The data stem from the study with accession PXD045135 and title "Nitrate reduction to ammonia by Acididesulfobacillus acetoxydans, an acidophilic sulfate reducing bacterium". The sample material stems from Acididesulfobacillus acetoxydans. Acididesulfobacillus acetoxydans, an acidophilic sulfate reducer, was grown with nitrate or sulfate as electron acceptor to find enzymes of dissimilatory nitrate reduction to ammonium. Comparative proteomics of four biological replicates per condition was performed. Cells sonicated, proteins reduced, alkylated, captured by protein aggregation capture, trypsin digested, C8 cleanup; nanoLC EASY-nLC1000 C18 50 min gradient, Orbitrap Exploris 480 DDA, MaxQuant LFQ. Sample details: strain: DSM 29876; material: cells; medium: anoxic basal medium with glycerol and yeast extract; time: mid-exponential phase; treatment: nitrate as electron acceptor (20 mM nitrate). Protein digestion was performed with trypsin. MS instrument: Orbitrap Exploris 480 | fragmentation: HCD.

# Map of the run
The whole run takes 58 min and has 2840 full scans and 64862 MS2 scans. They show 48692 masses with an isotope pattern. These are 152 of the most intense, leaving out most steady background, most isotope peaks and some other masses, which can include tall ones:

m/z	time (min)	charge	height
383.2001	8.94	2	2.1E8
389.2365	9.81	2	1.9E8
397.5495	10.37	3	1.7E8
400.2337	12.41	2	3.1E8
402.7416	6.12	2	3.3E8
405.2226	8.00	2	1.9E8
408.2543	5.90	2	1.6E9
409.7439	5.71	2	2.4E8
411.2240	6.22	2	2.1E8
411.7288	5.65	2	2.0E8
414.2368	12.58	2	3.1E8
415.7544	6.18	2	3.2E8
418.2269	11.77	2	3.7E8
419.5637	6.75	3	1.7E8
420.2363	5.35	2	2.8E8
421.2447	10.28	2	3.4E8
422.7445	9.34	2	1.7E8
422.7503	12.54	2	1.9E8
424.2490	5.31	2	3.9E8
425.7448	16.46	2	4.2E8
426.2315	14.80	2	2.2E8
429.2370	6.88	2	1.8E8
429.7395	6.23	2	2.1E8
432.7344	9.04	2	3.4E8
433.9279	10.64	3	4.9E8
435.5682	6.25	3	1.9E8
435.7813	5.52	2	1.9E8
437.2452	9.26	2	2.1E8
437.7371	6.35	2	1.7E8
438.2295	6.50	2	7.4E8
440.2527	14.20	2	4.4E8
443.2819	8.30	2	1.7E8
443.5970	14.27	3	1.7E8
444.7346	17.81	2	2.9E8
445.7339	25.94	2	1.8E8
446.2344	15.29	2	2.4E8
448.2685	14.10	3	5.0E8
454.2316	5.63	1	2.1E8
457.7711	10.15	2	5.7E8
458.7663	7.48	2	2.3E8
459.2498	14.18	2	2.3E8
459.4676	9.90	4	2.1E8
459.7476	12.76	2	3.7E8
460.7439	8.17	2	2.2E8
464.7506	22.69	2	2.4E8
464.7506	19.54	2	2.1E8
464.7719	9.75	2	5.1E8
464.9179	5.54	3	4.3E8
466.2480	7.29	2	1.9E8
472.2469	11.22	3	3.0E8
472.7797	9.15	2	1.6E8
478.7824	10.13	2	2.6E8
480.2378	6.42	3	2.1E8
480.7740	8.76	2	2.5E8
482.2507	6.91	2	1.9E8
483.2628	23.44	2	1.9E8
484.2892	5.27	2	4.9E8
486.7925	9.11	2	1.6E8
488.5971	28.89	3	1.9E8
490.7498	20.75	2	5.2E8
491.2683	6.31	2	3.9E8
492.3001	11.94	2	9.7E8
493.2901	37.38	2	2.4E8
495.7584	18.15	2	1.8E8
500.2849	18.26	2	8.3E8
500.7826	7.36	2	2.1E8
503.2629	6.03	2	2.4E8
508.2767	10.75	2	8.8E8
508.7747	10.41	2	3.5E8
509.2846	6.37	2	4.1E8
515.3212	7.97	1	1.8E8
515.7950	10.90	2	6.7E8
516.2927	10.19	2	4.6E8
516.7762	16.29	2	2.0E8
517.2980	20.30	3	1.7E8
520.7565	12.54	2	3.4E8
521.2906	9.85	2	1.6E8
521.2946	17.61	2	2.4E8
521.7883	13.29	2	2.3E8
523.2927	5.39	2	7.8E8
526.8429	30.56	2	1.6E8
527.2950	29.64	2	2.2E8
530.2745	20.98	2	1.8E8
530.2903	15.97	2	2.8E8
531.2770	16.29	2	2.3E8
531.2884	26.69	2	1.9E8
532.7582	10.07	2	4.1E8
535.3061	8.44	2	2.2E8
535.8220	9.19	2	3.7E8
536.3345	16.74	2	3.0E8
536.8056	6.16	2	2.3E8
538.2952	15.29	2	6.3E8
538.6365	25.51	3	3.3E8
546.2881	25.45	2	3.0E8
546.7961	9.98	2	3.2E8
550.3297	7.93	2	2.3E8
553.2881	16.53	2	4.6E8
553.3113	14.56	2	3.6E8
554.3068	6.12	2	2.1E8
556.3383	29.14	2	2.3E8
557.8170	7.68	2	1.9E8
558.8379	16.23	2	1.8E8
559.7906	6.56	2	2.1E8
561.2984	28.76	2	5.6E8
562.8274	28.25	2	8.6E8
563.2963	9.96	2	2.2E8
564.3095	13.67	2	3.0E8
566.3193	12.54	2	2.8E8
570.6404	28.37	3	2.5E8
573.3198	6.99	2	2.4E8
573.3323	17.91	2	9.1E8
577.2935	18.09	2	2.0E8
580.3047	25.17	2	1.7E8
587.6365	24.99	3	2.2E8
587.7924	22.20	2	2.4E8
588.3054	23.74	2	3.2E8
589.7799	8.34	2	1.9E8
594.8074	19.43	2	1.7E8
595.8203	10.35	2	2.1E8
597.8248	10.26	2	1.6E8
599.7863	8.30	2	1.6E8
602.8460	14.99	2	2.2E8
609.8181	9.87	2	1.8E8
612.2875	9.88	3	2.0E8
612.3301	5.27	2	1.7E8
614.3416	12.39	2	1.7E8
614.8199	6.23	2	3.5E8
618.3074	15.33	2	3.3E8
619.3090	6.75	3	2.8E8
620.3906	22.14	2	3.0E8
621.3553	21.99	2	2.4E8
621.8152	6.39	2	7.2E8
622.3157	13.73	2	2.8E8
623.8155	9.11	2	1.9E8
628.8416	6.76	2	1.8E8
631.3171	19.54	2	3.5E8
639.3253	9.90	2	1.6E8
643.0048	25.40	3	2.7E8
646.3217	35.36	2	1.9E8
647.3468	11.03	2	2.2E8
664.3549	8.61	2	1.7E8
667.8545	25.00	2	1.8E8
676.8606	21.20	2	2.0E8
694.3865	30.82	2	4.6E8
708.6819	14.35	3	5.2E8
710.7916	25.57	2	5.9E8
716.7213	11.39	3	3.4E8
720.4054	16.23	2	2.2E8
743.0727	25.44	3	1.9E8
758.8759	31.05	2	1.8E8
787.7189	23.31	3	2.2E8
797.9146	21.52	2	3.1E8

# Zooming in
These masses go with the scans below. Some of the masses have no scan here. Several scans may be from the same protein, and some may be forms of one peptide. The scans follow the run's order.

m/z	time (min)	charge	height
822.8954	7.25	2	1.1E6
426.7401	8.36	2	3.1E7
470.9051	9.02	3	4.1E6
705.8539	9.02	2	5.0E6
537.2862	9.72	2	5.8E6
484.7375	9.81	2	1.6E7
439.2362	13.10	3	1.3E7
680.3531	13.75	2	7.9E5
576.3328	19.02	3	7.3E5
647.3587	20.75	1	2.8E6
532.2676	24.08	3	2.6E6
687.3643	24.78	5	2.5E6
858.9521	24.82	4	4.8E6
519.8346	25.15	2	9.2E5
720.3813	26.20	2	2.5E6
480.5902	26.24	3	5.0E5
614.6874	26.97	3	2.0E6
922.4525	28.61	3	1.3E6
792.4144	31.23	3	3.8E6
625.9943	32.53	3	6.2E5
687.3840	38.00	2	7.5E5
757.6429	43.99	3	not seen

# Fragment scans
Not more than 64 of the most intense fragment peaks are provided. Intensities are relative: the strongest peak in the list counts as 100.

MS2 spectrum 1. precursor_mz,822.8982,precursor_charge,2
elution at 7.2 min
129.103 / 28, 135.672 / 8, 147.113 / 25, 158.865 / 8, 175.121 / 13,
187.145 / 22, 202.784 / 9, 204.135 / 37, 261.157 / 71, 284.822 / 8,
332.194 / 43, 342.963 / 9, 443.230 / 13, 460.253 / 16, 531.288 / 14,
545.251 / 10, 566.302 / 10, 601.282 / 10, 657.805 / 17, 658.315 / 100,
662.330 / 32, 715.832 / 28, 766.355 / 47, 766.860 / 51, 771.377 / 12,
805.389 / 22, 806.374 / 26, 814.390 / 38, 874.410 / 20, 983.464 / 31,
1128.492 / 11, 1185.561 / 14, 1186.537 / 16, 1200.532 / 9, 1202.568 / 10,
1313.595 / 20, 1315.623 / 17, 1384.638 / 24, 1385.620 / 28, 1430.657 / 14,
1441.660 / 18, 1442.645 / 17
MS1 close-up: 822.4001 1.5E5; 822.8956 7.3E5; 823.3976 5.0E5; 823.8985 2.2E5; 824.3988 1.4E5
Leading candidate: ITDGGGGGRPDMAQAGGK
P(correct): 99%
Assignments: y1-H2O (129.103); y1 (147.113); a2 (187.145); y2 (204.135); y3 (261.157); y4 (332.194); y5-NH3 (443.230); y5 (460.253); y6 (531.288); y15²⁺ (658.315); y7 (662.330); y16²⁺ (715.832); y17²⁺ (766.355); y17²⁺+i (766.860); b9 (771.377); parent-NH3²⁺ (814.390); y9 (874.410); b11 (983.464); b14 (1313.595); y15 (1315.623); b15 (1384.638); y16 (1430.657); b16 (1441.660)

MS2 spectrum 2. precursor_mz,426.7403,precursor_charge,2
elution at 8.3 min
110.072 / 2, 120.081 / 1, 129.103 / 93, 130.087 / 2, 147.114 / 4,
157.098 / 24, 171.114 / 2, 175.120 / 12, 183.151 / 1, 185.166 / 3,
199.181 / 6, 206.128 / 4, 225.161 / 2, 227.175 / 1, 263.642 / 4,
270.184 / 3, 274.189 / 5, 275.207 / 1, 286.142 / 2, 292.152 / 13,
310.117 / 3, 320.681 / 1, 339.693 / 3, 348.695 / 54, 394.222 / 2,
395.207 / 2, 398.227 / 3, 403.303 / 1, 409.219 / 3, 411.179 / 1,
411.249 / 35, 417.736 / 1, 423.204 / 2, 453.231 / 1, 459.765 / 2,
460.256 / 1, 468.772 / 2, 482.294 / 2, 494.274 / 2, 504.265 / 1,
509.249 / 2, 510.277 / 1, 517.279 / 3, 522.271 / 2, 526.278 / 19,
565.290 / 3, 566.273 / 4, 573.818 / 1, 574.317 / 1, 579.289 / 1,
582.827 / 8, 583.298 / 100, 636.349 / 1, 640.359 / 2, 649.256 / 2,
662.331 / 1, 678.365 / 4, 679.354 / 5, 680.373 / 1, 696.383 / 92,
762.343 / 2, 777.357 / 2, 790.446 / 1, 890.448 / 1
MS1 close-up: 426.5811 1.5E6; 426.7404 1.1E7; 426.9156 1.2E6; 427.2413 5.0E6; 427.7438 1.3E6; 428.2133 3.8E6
Leading candidate: GVLGDHVR
P(correct): 99%
Assignments: immonium H (110.072); a2 (129.103); b2 (157.098); int. LG (171.114); y1 (175.120); y4²⁺ (263.642); b3 (270.184); y2 (274.189); int. LGD (286.142); y5²⁺ (292.152); int. GDH (310.117); y6-H2O²⁺ (339.693); y6²⁺ (348.695); y3-NH3 (394.222); y7²⁺ (398.227); y3 (411.249); parent-H2O²⁺ (417.736); int. LGDH (423.204); y4-NH3 (509.249); y4 (526.278); y5-H2O (565.290); y5-NH3 (566.273); b6 (579.289); y5 (583.298); b7 (678.365); y6-NH3 (679.354); y6 (696.383)

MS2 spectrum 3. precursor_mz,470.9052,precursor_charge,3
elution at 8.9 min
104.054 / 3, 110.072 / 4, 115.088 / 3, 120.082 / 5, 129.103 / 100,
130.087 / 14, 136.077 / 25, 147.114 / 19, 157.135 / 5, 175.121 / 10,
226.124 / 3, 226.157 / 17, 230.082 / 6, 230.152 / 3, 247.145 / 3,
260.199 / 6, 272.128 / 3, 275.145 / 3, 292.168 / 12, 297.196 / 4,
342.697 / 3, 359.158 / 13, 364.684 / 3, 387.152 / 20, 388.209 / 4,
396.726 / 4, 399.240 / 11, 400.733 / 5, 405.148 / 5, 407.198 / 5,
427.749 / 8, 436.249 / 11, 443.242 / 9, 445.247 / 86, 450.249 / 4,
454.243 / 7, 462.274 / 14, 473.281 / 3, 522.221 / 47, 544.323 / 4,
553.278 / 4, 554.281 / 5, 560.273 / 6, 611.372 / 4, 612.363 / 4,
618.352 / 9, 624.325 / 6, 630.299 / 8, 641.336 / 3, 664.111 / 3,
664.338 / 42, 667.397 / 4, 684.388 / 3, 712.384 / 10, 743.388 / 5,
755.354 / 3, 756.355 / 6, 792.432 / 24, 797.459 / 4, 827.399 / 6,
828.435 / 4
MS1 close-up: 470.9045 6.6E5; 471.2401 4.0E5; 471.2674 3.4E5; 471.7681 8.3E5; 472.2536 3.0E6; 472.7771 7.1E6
Leading candidate: YKDDPKSDMALK
P(correct): 99%
Assignments: immonium M (104.054); y1-H2O (129.103); y1-NH3 (130.087); immonium Y (136.077); y1 (147.114); int. PK (226.157); y2 (260.199); b2-NH3 (275.145); b2 (292.168); int. KDD (359.158); y7-NH3²⁺ (388.209); y7²⁺ (396.726); int. SDMA (405.148); b3 (407.198); y8-H2O²⁺ (436.249); y8²⁺ (445.247); y4 (462.274); b4 (522.221); y10²⁺ (560.273); y11²⁺ (624.325); int. PKSDMA (630.299); y6 (664.338); y7 (792.432)

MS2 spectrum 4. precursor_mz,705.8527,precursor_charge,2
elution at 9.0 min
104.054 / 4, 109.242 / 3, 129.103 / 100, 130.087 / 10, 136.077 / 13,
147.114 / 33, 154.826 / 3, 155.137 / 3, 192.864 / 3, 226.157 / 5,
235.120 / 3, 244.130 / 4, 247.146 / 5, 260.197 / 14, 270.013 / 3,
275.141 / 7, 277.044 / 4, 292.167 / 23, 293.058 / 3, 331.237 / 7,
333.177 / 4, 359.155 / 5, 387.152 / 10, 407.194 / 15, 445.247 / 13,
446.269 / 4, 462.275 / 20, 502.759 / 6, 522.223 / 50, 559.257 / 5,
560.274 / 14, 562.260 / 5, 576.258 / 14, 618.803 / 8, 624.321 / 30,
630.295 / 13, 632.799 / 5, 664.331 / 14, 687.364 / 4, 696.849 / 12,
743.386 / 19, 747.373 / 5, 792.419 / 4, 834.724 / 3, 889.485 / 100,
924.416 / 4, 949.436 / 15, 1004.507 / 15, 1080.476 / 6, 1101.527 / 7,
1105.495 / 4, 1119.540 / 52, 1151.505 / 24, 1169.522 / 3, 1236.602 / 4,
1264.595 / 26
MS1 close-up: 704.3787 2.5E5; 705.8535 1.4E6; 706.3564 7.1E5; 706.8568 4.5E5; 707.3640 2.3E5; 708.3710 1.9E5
The same neutral mass as scan 3, in a different charge state and at about the same time. The peaks in common include scan 3's b4, y1, y2, y4, y6, y8²⁺, y10²⁺ and y11²⁺.
Leading candidate: YKDDPKSDMALK
P(correct): 99%
Assignments: immonium M (104.054); y1-H2O (129.103); y1-NH3 (130.087); immonium Y (136.077); y1 (147.114); int. PK (226.157); int. KD (244.130); y2 (260.197); b2-NH3 (275.141); b2 (292.167); y3 (331.237); int. KDD (359.155); b3 (407.194); y8²⁺ (445.247); y4 (462.275); y9²⁺ (502.759); b4 (522.223); int. PKSDM (559.257); y10²⁺ (560.274); b10²⁺ (576.258); y11²⁺ (624.321); int. PKSDMA (630.295); b11²⁺ (632.799); y6 (664.331); parent-H2O²⁺ (696.849); b6 (747.373); y8 (889.485); b8 (949.436); y9 (1004.507); b9 (1080.476); y10-H2O (1101.527); y10 (1119.540); b10 (1151.505); a11 (1236.602); b11 (1264.595)

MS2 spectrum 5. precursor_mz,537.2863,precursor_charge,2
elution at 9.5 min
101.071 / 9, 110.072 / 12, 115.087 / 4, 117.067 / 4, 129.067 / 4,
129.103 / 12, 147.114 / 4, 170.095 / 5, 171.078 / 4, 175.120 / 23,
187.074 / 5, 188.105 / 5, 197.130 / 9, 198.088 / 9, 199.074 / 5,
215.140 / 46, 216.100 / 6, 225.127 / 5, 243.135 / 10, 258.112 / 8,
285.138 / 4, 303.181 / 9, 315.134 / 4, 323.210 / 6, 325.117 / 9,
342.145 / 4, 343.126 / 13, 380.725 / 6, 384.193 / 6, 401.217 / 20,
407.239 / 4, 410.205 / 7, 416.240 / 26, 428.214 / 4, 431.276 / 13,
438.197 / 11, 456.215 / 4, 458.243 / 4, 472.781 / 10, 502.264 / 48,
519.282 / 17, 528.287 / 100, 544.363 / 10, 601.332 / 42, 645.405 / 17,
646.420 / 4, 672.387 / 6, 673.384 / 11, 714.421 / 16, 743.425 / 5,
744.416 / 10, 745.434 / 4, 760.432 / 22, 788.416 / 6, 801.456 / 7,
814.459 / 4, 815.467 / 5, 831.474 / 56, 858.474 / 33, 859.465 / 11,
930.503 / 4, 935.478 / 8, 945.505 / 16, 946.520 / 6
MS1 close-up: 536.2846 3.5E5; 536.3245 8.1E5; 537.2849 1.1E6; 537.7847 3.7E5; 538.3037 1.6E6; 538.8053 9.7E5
Leading candidate: QSGSLVTPER
P(correct): 99%
Assignments: a1 (101.071); y1 (175.120); a2 (188.105); b2-H2O (198.088); b2-NH3 (199.074); b2 (216.100); b4-H2O (342.145); b4-NH3 (343.126); y3-NH3 (384.193); y3 (401.217); b5-NH3 (456.215); y4 (502.264); parent-H2O²⁺ (528.287); y5 (601.332); y6 (714.421); y7 (801.456); y8 (858.474); y9 (945.505)
Probable co-eluting peptide: EIADTLKQR/2 at m/z 537.30, with b2 (243.135); y2 (303.181); y3 (431.276); y4 (544.363); y5 (645.405); y6 (760.432); y7 (831.474)

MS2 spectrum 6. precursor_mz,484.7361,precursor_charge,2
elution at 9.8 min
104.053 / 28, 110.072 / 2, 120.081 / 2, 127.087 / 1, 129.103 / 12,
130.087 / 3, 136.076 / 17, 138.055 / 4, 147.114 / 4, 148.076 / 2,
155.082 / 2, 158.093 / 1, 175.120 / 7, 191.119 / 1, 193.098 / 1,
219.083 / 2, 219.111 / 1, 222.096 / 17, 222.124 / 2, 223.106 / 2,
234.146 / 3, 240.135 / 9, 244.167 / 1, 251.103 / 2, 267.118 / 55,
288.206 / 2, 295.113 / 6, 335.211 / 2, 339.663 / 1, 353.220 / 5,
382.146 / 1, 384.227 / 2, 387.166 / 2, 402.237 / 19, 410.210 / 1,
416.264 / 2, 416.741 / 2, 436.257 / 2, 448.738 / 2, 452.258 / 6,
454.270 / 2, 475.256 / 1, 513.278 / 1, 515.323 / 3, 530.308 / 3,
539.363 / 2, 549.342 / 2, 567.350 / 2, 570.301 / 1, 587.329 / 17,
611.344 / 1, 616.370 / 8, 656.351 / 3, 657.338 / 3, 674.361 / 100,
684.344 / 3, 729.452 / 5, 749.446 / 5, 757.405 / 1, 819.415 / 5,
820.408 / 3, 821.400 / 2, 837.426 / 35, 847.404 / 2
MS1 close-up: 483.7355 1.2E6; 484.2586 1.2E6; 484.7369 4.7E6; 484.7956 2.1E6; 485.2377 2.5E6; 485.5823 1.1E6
Leading candidate: MYSGNQLR
P(correct): 99%
Assignments: immonium M (104.053); immonium Y (136.076); y1-NH3 (158.093); y1 (175.120); int. YS (251.103); a2 (267.118); y2 (288.206); b2 (295.113); b3 (382.146); int. SGNQ (387.166); y7-H2O²⁺ (410.210); y3 (416.264); y4-NH3 (513.278); y4 (530.308); y5-NH3 (570.301); y5 (587.329); y6-H2O (656.351); y6-NH3 (657.338); y6 (674.361); y7-H2O (819.415); y7 (837.426)

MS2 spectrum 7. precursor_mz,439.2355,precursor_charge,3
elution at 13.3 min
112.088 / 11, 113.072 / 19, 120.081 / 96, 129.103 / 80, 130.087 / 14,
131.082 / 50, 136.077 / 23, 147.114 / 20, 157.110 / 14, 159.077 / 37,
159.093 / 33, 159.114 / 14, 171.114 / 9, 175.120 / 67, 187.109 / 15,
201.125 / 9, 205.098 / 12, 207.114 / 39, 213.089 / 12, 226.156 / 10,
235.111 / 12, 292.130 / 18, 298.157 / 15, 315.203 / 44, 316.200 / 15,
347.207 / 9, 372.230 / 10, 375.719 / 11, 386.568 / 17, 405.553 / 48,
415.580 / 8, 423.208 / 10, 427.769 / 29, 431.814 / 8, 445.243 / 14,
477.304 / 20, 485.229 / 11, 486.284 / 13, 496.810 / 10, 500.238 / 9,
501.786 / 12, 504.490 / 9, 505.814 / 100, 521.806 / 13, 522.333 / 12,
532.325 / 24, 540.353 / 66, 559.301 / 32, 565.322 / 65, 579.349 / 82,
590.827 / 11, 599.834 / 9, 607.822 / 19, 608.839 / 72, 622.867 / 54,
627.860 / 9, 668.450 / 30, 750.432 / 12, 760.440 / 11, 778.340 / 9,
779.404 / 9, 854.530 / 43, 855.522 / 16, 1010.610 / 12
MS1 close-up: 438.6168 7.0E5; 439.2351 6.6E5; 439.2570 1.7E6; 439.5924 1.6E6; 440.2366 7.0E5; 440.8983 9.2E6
Leading candidate: TPDLEEVGKTAR
P(correct): 90%
Assignments: immonium R-NH3 (112.088); y1-H2O (157.110); a2 (171.114); y1 (175.120); y6²⁺ (316.200); y3 (347.207); y11³⁺ (405.553); y8²⁺ (445.243); y9²⁺ (501.786); y5 (532.325); y10²⁺ (559.301); y11²⁺ (607.822); y7 (760.440)
Probable co-eluting peptide: ASFGVWKPKPAK/3 at m/z 439.26, with y1 (147.114); b2 (159.077); y3 (315.203); y5 (540.353); y6 (668.450); y7 (854.530)

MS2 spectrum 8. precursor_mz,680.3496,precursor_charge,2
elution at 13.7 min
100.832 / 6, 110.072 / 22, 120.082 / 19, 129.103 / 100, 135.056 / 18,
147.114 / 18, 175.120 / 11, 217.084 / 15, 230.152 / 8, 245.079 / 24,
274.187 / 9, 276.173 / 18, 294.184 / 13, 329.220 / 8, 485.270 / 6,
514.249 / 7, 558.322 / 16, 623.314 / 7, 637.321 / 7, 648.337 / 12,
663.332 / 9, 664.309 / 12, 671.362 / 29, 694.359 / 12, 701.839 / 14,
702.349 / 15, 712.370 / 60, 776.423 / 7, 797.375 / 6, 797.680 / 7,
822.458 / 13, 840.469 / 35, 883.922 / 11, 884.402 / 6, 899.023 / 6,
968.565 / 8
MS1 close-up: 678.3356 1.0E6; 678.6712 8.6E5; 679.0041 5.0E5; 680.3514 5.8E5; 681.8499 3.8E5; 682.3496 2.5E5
Leading candidate: DEFKKPYSAFK
P(correct): 90%
Assignments: immonium F (120.082); y1-H2O (129.103); y1 (147.114); a2 (217.084); b2 (245.079); y2-H2O (276.173); y2 (294.184); y9²⁺ (558.322); b5 (648.337); y6-H2O (694.359); y6 (712.370); y7-H2O (822.458); y7 (840.469); y8 (968.565)

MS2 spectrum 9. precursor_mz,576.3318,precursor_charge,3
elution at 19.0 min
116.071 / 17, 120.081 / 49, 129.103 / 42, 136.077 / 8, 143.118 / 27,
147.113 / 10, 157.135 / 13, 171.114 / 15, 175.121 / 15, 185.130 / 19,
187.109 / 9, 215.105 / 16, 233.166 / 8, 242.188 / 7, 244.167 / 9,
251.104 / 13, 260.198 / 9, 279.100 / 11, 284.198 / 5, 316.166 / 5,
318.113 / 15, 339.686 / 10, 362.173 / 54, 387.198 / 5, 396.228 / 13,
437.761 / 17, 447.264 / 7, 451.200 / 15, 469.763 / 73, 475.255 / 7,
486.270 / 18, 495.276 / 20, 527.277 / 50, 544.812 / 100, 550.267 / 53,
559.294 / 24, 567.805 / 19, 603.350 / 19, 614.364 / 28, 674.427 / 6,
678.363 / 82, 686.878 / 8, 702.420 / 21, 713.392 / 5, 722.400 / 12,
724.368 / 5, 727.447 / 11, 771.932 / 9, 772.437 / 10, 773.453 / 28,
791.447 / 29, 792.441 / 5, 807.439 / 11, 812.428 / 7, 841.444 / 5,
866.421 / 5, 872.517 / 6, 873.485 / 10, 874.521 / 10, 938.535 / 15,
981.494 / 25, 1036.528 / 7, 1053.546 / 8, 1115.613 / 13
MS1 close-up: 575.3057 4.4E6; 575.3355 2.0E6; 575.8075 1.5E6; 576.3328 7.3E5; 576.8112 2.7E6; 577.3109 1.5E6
Leading candidate: LAVAGTVNDLAVSGSKPK
P(correct): 99%
Assignments: y1-H2O (129.103); y1 (147.113); a2 (157.135); b2 (185.130); y2 (244.167); b3 (284.198); y6 (603.350); y14-NH3²⁺ (678.363); y14²⁺ (686.878); y7 (702.420); y15-H2O²⁺ (713.392); y15²⁺ (722.400); y16²⁺ (771.932); y16²⁺+i (772.437); y8 (773.453); y17²⁺ (807.439); b9 (841.444); y11 (1115.613)
Probable co-eluting peptide: VDFLKVM[+15.9949]ER/2 at m/z 576.81, with y1 (175.121); b2 (215.105); b3 (362.173); y3 (451.200); b4 (475.255); y4 (550.267); y6 (791.447); y8 (1053.546)

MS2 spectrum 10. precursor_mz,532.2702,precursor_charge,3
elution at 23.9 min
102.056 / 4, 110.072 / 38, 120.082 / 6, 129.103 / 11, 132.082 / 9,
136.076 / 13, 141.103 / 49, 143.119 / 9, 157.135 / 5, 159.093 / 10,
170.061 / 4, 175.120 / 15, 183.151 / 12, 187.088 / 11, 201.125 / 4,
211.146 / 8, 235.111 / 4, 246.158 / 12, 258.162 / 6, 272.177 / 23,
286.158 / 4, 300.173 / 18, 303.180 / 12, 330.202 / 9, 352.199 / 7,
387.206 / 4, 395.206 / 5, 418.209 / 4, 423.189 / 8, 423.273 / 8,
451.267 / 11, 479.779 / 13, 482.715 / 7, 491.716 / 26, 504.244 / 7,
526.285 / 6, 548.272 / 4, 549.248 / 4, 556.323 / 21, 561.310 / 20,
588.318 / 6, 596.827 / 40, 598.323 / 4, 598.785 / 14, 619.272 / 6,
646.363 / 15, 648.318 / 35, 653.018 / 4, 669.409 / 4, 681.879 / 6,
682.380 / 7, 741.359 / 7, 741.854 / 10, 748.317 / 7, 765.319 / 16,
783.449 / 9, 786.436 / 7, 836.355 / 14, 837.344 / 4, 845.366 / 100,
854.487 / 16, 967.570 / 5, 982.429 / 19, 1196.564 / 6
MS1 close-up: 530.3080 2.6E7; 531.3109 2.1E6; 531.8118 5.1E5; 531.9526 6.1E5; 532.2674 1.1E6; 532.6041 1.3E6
Leading candidate: LWVTIHPEDEEAR
P(correct): 99%
Assignments: immonium E (102.056); immonium H (110.072); immonium W (159.093); y1 (175.120); int. VT (201.125); y2 (246.158); int. WV-CO (258.162); a2 (272.177); int. WV (286.158); b2 (300.173); int. TIH (352.199); int. WVT (387.206); y7²⁺ (423.189); int. VTIH (451.267); y8-H2O²⁺ (482.715); y8²⁺ (491.716); y4 (504.244); y10²⁺ (598.785); y5 (619.272); y11²⁺ (648.318); y12²⁺ (741.359); y6 (748.317); y7 (845.366); y8 (982.429); y10 (1196.564)

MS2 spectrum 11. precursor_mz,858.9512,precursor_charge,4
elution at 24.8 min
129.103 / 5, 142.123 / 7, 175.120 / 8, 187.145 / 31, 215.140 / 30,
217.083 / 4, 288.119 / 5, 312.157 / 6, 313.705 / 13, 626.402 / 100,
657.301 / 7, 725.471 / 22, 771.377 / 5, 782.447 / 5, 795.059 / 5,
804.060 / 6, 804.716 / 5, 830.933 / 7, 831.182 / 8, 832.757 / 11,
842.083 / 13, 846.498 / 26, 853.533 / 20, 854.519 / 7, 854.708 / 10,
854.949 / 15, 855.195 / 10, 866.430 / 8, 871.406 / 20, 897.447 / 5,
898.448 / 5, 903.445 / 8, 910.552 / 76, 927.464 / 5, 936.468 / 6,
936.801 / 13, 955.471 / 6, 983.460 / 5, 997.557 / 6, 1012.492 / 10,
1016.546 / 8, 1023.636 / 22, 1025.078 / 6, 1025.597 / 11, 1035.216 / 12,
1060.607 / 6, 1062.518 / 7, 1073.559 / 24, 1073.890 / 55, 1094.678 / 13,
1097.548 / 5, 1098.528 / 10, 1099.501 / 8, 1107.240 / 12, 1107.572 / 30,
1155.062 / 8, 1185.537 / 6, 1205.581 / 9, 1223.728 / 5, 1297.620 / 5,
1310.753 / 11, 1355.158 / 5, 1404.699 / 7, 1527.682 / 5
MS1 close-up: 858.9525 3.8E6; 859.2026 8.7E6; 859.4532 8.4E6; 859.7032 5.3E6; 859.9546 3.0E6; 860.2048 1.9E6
Leading candidate: ITDGGGGGRPDMAQAGGKDPGKVSEALGQVPQIIR
P(correct): 99%
Assignments: y1 (175.120); a2 (187.145); b2 (215.140); int. TD (217.083); int. SEA (288.119); b3-H2O (312.157); y5²⁺ (313.705); y5 (626.402); b14²⁺ (657.301); y6 (725.471); b9 (771.377); b26³⁺ (804.060); y16²⁺ (846.498); y7 (853.533); b19²⁺ (871.406); b29³⁺ (903.445); y8 (910.552); b30³⁺ (936.468); b30³⁺+i (936.801); a11 (955.471); b11 (983.460); b22²⁺ (1012.492); y9 (1023.636); y20²⁺ (1025.078); y32³⁺ (1035.216); y21²⁺ (1060.607); y33³⁺ (1073.559); y33³⁺+i (1073.890); y10 (1094.678); y34³⁺ (1107.240); y34³⁺+i (1107.572); b13 (1185.537); b26²⁺ (1205.581); y11 (1223.728); y12 (1310.753)

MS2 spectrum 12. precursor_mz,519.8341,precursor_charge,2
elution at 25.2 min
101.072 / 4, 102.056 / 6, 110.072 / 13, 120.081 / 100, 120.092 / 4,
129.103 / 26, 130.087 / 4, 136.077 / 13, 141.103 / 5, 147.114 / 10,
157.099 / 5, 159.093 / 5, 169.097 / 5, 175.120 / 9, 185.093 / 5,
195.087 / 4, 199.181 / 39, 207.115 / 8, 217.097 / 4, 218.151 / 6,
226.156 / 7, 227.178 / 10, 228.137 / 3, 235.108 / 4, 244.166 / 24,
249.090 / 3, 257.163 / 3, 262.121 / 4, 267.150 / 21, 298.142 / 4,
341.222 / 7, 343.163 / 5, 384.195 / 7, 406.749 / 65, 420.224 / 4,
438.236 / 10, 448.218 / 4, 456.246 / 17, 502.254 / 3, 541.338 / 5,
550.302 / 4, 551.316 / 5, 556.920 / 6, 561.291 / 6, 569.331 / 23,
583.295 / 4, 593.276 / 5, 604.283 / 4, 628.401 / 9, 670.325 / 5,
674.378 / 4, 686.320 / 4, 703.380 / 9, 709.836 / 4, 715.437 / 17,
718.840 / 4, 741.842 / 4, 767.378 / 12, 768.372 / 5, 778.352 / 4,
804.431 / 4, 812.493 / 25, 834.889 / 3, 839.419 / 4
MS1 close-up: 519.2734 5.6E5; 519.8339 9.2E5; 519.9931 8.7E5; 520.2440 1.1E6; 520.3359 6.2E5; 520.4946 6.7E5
Leading candidate: ILPSASLIPK
P(correct): 99%
Assignments: y1-H2O (129.103); y1-NH3 (130.087); y1 (147.114); a2 (199.181); y2-H2O (226.156); b2 (227.178); y2 (244.166); int. PSAS (343.163); y8²⁺ (406.749); int. PSASL (456.246); a6 (541.338); b6-H2O (551.316); b6 (569.331); y6 (628.401); y7 (715.437); y8 (812.493)

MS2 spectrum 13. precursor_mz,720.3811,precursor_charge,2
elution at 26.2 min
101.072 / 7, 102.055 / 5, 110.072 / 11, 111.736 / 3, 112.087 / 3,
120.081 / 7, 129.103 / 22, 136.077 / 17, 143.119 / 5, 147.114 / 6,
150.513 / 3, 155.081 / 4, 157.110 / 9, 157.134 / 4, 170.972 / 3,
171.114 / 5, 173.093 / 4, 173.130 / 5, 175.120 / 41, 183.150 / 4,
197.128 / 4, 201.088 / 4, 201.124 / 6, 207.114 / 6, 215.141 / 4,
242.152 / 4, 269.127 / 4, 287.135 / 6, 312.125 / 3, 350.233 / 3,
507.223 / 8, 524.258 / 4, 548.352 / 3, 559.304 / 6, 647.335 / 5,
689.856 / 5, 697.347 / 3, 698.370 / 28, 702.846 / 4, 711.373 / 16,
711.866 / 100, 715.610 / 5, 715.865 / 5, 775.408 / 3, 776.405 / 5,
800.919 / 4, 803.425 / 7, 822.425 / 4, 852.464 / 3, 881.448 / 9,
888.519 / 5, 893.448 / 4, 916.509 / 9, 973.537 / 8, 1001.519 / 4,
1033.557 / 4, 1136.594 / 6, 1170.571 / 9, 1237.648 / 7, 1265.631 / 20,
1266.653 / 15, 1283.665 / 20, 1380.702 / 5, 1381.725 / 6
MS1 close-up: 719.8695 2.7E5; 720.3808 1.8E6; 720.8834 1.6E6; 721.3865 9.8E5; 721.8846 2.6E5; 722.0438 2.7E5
Leading candidate: RLGMTPFLGYER
P(correct): 99%
Assignments: immonium E (102.055); immonium R-NH3 (112.087); immonium F (120.081); immonium Y (136.077); int. LG-CO (143.119); y1-H2O (157.110); int. LG (171.114); y1 (175.120); y2-NH3 (287.135); y4-NH3 (507.223); b5 (559.304); parent-H2O²⁺ (711.373); parent-NH3²⁺ (711.866); b7 (803.425); y7 (881.448); a8 (888.519); b8 (916.509); b9 (973.537); b10 (1136.594); y10 (1170.571); a11 (1237.648); b11 (1265.631); y11 (1283.665)

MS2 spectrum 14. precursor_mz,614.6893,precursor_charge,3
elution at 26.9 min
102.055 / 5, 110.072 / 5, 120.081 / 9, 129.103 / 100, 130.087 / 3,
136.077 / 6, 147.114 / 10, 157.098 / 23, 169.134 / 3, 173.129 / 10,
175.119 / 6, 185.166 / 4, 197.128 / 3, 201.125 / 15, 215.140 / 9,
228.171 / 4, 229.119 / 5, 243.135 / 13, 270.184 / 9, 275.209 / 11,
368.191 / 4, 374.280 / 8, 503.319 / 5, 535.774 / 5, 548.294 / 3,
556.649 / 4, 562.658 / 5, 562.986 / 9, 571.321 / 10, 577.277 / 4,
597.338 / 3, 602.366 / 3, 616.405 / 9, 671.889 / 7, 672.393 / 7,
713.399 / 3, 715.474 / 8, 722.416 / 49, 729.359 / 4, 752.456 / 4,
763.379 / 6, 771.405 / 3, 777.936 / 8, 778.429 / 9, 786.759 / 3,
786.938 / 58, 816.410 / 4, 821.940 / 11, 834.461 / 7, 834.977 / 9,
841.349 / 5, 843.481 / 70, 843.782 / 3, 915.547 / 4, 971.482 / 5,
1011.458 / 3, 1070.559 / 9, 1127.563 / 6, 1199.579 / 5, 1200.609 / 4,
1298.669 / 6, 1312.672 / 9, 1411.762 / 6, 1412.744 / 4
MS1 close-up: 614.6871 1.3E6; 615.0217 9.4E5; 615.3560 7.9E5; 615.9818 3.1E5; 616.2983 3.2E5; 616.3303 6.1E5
Leading candidate: GVLETARAEAEVLEVKK
P(correct): 99%
Assignments: immonium E (102.055); a2 (129.103); y1-NH3 (130.087); y1 (147.114); b2 (157.098); int. EV-CO (201.125); int. LE-CO (215.140); int. VK (228.171); int. EV (229.119); int. LE (243.135); b3 (270.184); y2 (275.209); y3 (374.280); y4 (503.319); y15³⁺ (562.658); y5 (616.405); y12²⁺ (671.889); y12²⁺+i (672.393); y6 (715.474); y13²⁺ (722.416); y14-H2O²⁺ (777.936); y14-NH3²⁺ (778.429); y14²⁺ (786.938); y15²⁺ (843.481); y8 (915.547); b11 (1127.563)

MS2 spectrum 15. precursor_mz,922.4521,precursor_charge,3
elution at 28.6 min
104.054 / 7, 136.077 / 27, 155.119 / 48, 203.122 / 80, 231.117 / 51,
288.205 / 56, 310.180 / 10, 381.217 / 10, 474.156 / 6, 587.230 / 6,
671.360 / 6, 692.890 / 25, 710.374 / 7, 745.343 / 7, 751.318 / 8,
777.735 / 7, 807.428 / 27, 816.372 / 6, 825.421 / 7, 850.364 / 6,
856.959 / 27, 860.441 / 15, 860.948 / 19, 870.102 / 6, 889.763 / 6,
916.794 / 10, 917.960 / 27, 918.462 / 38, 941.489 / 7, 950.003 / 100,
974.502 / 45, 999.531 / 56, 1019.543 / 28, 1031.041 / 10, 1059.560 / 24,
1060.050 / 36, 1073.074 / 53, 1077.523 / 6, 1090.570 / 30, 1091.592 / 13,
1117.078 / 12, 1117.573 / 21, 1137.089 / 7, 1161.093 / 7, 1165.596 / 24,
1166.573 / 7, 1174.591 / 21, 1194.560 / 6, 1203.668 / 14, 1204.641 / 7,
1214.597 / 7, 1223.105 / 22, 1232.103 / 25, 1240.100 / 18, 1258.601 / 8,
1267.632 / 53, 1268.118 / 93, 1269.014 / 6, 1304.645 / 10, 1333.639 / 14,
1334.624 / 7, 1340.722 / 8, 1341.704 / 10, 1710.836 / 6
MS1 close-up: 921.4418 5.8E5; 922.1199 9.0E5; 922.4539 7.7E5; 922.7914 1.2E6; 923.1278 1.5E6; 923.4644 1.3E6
Leading candidate: VMADDDGLIDANGHHIAPALELDAYK selected as M+1
P(correct): 99%
Assignments: immonium M (104.054); immonium Y (136.077); a2 (203.122); b2 (231.117); y2 (310.180); y3 (381.217); y16²⁺ (860.441); y16²⁺+i (860.948); y17²⁺ (917.960); y17²⁺+i (918.462); y18²⁺ (974.502); y9 (1019.543); y19²⁺ (1031.041); y20²⁺ (1059.560); y10 (1090.570); y21²⁺ (1117.078); y21²⁺+i (1117.573); y22-H2O²⁺ (1165.596); y22²⁺ (1174.591); y11 (1203.668); y23-H2O²⁺ (1223.105); y23²⁺ (1232.103); y24-H2O²⁺ (1258.601); y24²⁺ (1267.632); y12 (1340.722)

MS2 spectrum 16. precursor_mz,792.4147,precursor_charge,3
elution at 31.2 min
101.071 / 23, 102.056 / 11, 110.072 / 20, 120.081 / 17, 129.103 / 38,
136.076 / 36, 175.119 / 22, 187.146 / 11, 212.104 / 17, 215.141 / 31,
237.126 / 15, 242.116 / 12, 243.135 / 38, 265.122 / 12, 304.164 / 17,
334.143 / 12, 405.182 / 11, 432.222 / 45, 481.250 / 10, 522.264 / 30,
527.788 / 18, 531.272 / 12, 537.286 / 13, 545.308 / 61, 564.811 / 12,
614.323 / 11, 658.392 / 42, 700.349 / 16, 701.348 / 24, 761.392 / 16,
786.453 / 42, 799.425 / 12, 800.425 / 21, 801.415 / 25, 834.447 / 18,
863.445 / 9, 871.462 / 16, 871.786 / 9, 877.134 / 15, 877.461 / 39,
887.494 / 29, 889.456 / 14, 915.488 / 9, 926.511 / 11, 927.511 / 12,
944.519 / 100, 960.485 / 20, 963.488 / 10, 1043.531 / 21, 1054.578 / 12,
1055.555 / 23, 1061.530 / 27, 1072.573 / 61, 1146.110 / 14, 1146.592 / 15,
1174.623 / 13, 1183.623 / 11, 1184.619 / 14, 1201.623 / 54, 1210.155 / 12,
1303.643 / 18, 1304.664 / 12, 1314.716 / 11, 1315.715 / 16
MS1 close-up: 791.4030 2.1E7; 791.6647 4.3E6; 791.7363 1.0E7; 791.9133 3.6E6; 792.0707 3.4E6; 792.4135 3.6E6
Leading candidate: LEEKNFQATLEQGTQILQER
P(correct): 99%
Assignments: immonium Q (101.071); immonium E (102.056); immonium F (120.081); y1 (175.119); a2 (215.141); b2 (243.135); y2 (304.164); y3 (432.222); b9-H2O²⁺ (522.264); y9-H2O²⁺ (527.788); b9²⁺ (531.272); y4 (545.308); b5 (614.323); y5 (658.392); b6 (761.392); y6 (786.453); y14-NH3²⁺ (799.425); y7 (887.494); b7 (889.456); y8-H2O (926.511); y8-NH3 (927.511); y8 (944.519); b8 (960.485); b17-H2O²⁺ (963.488); b9-H2O (1043.531); y9-H2O (1054.578); y9-NH3 (1055.555); b9 (1061.530); y9 (1072.573); b10 (1174.623); y10-H2O (1183.623); y10-NH3 (1184.619); y10 (1201.623); b11 (1303.643); y11 (1314.716); y11+i (1315.715)

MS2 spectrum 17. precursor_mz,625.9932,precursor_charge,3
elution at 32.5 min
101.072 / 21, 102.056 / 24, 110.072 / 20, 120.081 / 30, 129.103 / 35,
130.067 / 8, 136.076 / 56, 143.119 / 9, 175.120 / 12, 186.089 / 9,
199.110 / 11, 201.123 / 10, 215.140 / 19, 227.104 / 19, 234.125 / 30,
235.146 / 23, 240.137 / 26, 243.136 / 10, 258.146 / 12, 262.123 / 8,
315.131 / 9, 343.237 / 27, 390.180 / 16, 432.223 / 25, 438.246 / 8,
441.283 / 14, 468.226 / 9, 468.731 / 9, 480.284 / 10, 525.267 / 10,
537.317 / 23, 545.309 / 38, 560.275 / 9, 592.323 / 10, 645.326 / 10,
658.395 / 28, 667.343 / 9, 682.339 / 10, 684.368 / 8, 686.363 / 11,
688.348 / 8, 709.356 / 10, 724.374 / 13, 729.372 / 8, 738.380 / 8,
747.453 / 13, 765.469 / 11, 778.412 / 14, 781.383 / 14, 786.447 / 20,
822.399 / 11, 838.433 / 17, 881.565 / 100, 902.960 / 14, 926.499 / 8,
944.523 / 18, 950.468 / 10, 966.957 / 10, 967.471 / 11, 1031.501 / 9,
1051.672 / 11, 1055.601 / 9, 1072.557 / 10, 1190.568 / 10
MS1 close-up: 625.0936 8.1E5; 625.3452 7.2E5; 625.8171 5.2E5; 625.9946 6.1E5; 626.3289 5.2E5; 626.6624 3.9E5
Against scan 16, this peptide measures about 499.26 Da lighter. The peaks in common include that scan's y1, y3, y4, y5, y6 and y8. Moved by the same mass: scan 16's b6 to 262.123 (b2 here).
Leading candidate: NFQATLEQGTQILQER
P(correct): 99%
Assignments: immonium Q (101.072); immonium E (102.056); immonium F (120.081); y1 (175.120); a2 (234.125); b2 (262.123); int. EQG (315.131); b3 (390.180); y3 (432.223); y4 (545.309); y5 (658.395); y6 (786.447); y8-H2O (926.499); y8 (944.523)

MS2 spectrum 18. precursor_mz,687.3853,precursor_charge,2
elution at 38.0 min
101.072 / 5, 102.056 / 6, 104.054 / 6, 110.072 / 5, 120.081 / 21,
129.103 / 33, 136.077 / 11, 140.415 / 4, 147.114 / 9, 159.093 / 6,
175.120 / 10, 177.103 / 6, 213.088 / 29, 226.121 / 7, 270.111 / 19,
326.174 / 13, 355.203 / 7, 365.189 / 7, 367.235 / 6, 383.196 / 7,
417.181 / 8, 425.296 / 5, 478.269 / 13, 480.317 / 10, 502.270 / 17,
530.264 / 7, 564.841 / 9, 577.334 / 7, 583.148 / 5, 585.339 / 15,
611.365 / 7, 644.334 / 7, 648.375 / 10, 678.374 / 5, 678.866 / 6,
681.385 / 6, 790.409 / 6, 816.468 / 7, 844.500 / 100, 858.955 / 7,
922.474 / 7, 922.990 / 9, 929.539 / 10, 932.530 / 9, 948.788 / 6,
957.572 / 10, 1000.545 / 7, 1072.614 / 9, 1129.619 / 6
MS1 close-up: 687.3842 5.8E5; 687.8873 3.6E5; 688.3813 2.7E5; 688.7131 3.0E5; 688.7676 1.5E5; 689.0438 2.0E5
Leading candidate: FGPDLPVAVLMSK
P(correct): 99%
Assignments: immonium M (104.054); immonium F (120.081); y1-H2O (129.103); y1 (147.114); a2 (177.103); int. PD (213.088); int. GPD (270.111); int. PDL (326.174); y3 (365.189); int. PVAV (367.235); int. GPDL (383.196); b4 (417.181); y4 (478.269); a5 (502.270); b5 (530.264); y5 (577.334); y11²⁺ (585.339); int. PVAVLM (611.365); y6 (648.375); parent-H2O²⁺ (678.374); parent-NH3²⁺ (678.866); y8 (844.500); y9 (957.572); y10 (1072.614)

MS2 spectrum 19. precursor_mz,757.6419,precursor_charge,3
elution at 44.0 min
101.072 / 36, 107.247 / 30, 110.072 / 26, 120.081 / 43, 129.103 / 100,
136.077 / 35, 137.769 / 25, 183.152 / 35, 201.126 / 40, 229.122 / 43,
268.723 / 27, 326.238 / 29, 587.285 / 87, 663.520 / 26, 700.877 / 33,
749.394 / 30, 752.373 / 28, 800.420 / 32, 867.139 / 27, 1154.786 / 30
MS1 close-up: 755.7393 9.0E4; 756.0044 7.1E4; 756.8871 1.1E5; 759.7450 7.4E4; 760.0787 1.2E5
Leading candidate: not identified

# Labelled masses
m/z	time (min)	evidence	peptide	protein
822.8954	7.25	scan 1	ITDGGGGGRPDMAQAGGK	alaS
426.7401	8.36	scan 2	GVLGDHVR	alaS
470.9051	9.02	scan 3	YKDDPKSDMALK	alaS
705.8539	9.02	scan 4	YKDDPKSDMALK	alaS
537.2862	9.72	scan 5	QSGSLVTPER	alaS
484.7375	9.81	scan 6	MYSGNQLR	alaS
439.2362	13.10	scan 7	TPDLEEVGKTAR	alaS
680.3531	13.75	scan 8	DEFKKPYSAFK	Periplasmic binding protein domain (A0A8S0WFV9)
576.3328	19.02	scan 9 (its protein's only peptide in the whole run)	LAVAGTVNDLAVSGSKPK	AIR synthase related protein, C-terminal domain (A0A8S0XAN9) (rests on one peptide)
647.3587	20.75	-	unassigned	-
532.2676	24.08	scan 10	LWVTIHPEDEEAR	alaS
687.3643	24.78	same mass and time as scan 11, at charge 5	ITDGGGGGRPDMAQAGGKDPGKVSEALGQVPQIIR	alaS
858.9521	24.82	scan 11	ITDGGGGGRPDMAQAGGKDPGKVSEALGQVPQIIR	alaS
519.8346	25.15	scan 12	ILPSASLIPK	alaS
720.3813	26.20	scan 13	RLGMTPFLGYER	alaS
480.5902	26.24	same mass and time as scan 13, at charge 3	RLGMTPFLGYER	alaS
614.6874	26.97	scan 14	GVLETARAEAEVLEVKK	alaS
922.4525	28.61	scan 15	VMADDDGLIDANGHHIAPALELDAYK selected as M+1	Periplasmic binding protein domain (A0A8S0WFV9)
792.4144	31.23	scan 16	LEEKNFQATLEQGTQILQER	alaS
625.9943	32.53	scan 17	NFQATLEQGTQILQER	alaS
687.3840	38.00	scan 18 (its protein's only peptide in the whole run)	FGPDLPVAVLMSK	NAD dependent epimerase/dehydratase family (A0A8S0Y0F4) (rests on one peptide)
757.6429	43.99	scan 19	unassigned	-

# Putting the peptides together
- Scans 1, 2, 3, 4, 5, 6, 7, 10, 11, 12, 13, 14, 16 and 17: 13 peptides of Alanine--tRNA ligase (alaS, A0A8S0WYL7). These scans cover residues 1-8, 22-31, 70-81, 121-133, 260-271, 351-370, 450-461, 508-524, 575-592 and 837-871 of its 875 residues.
- Scans 8 and 15: 2 peptides of Periplasmic binding protein domain (DEACI_2058, A0A8S0WFV9). These scans cover residues 124-149 and 277-287 of its 350 residues.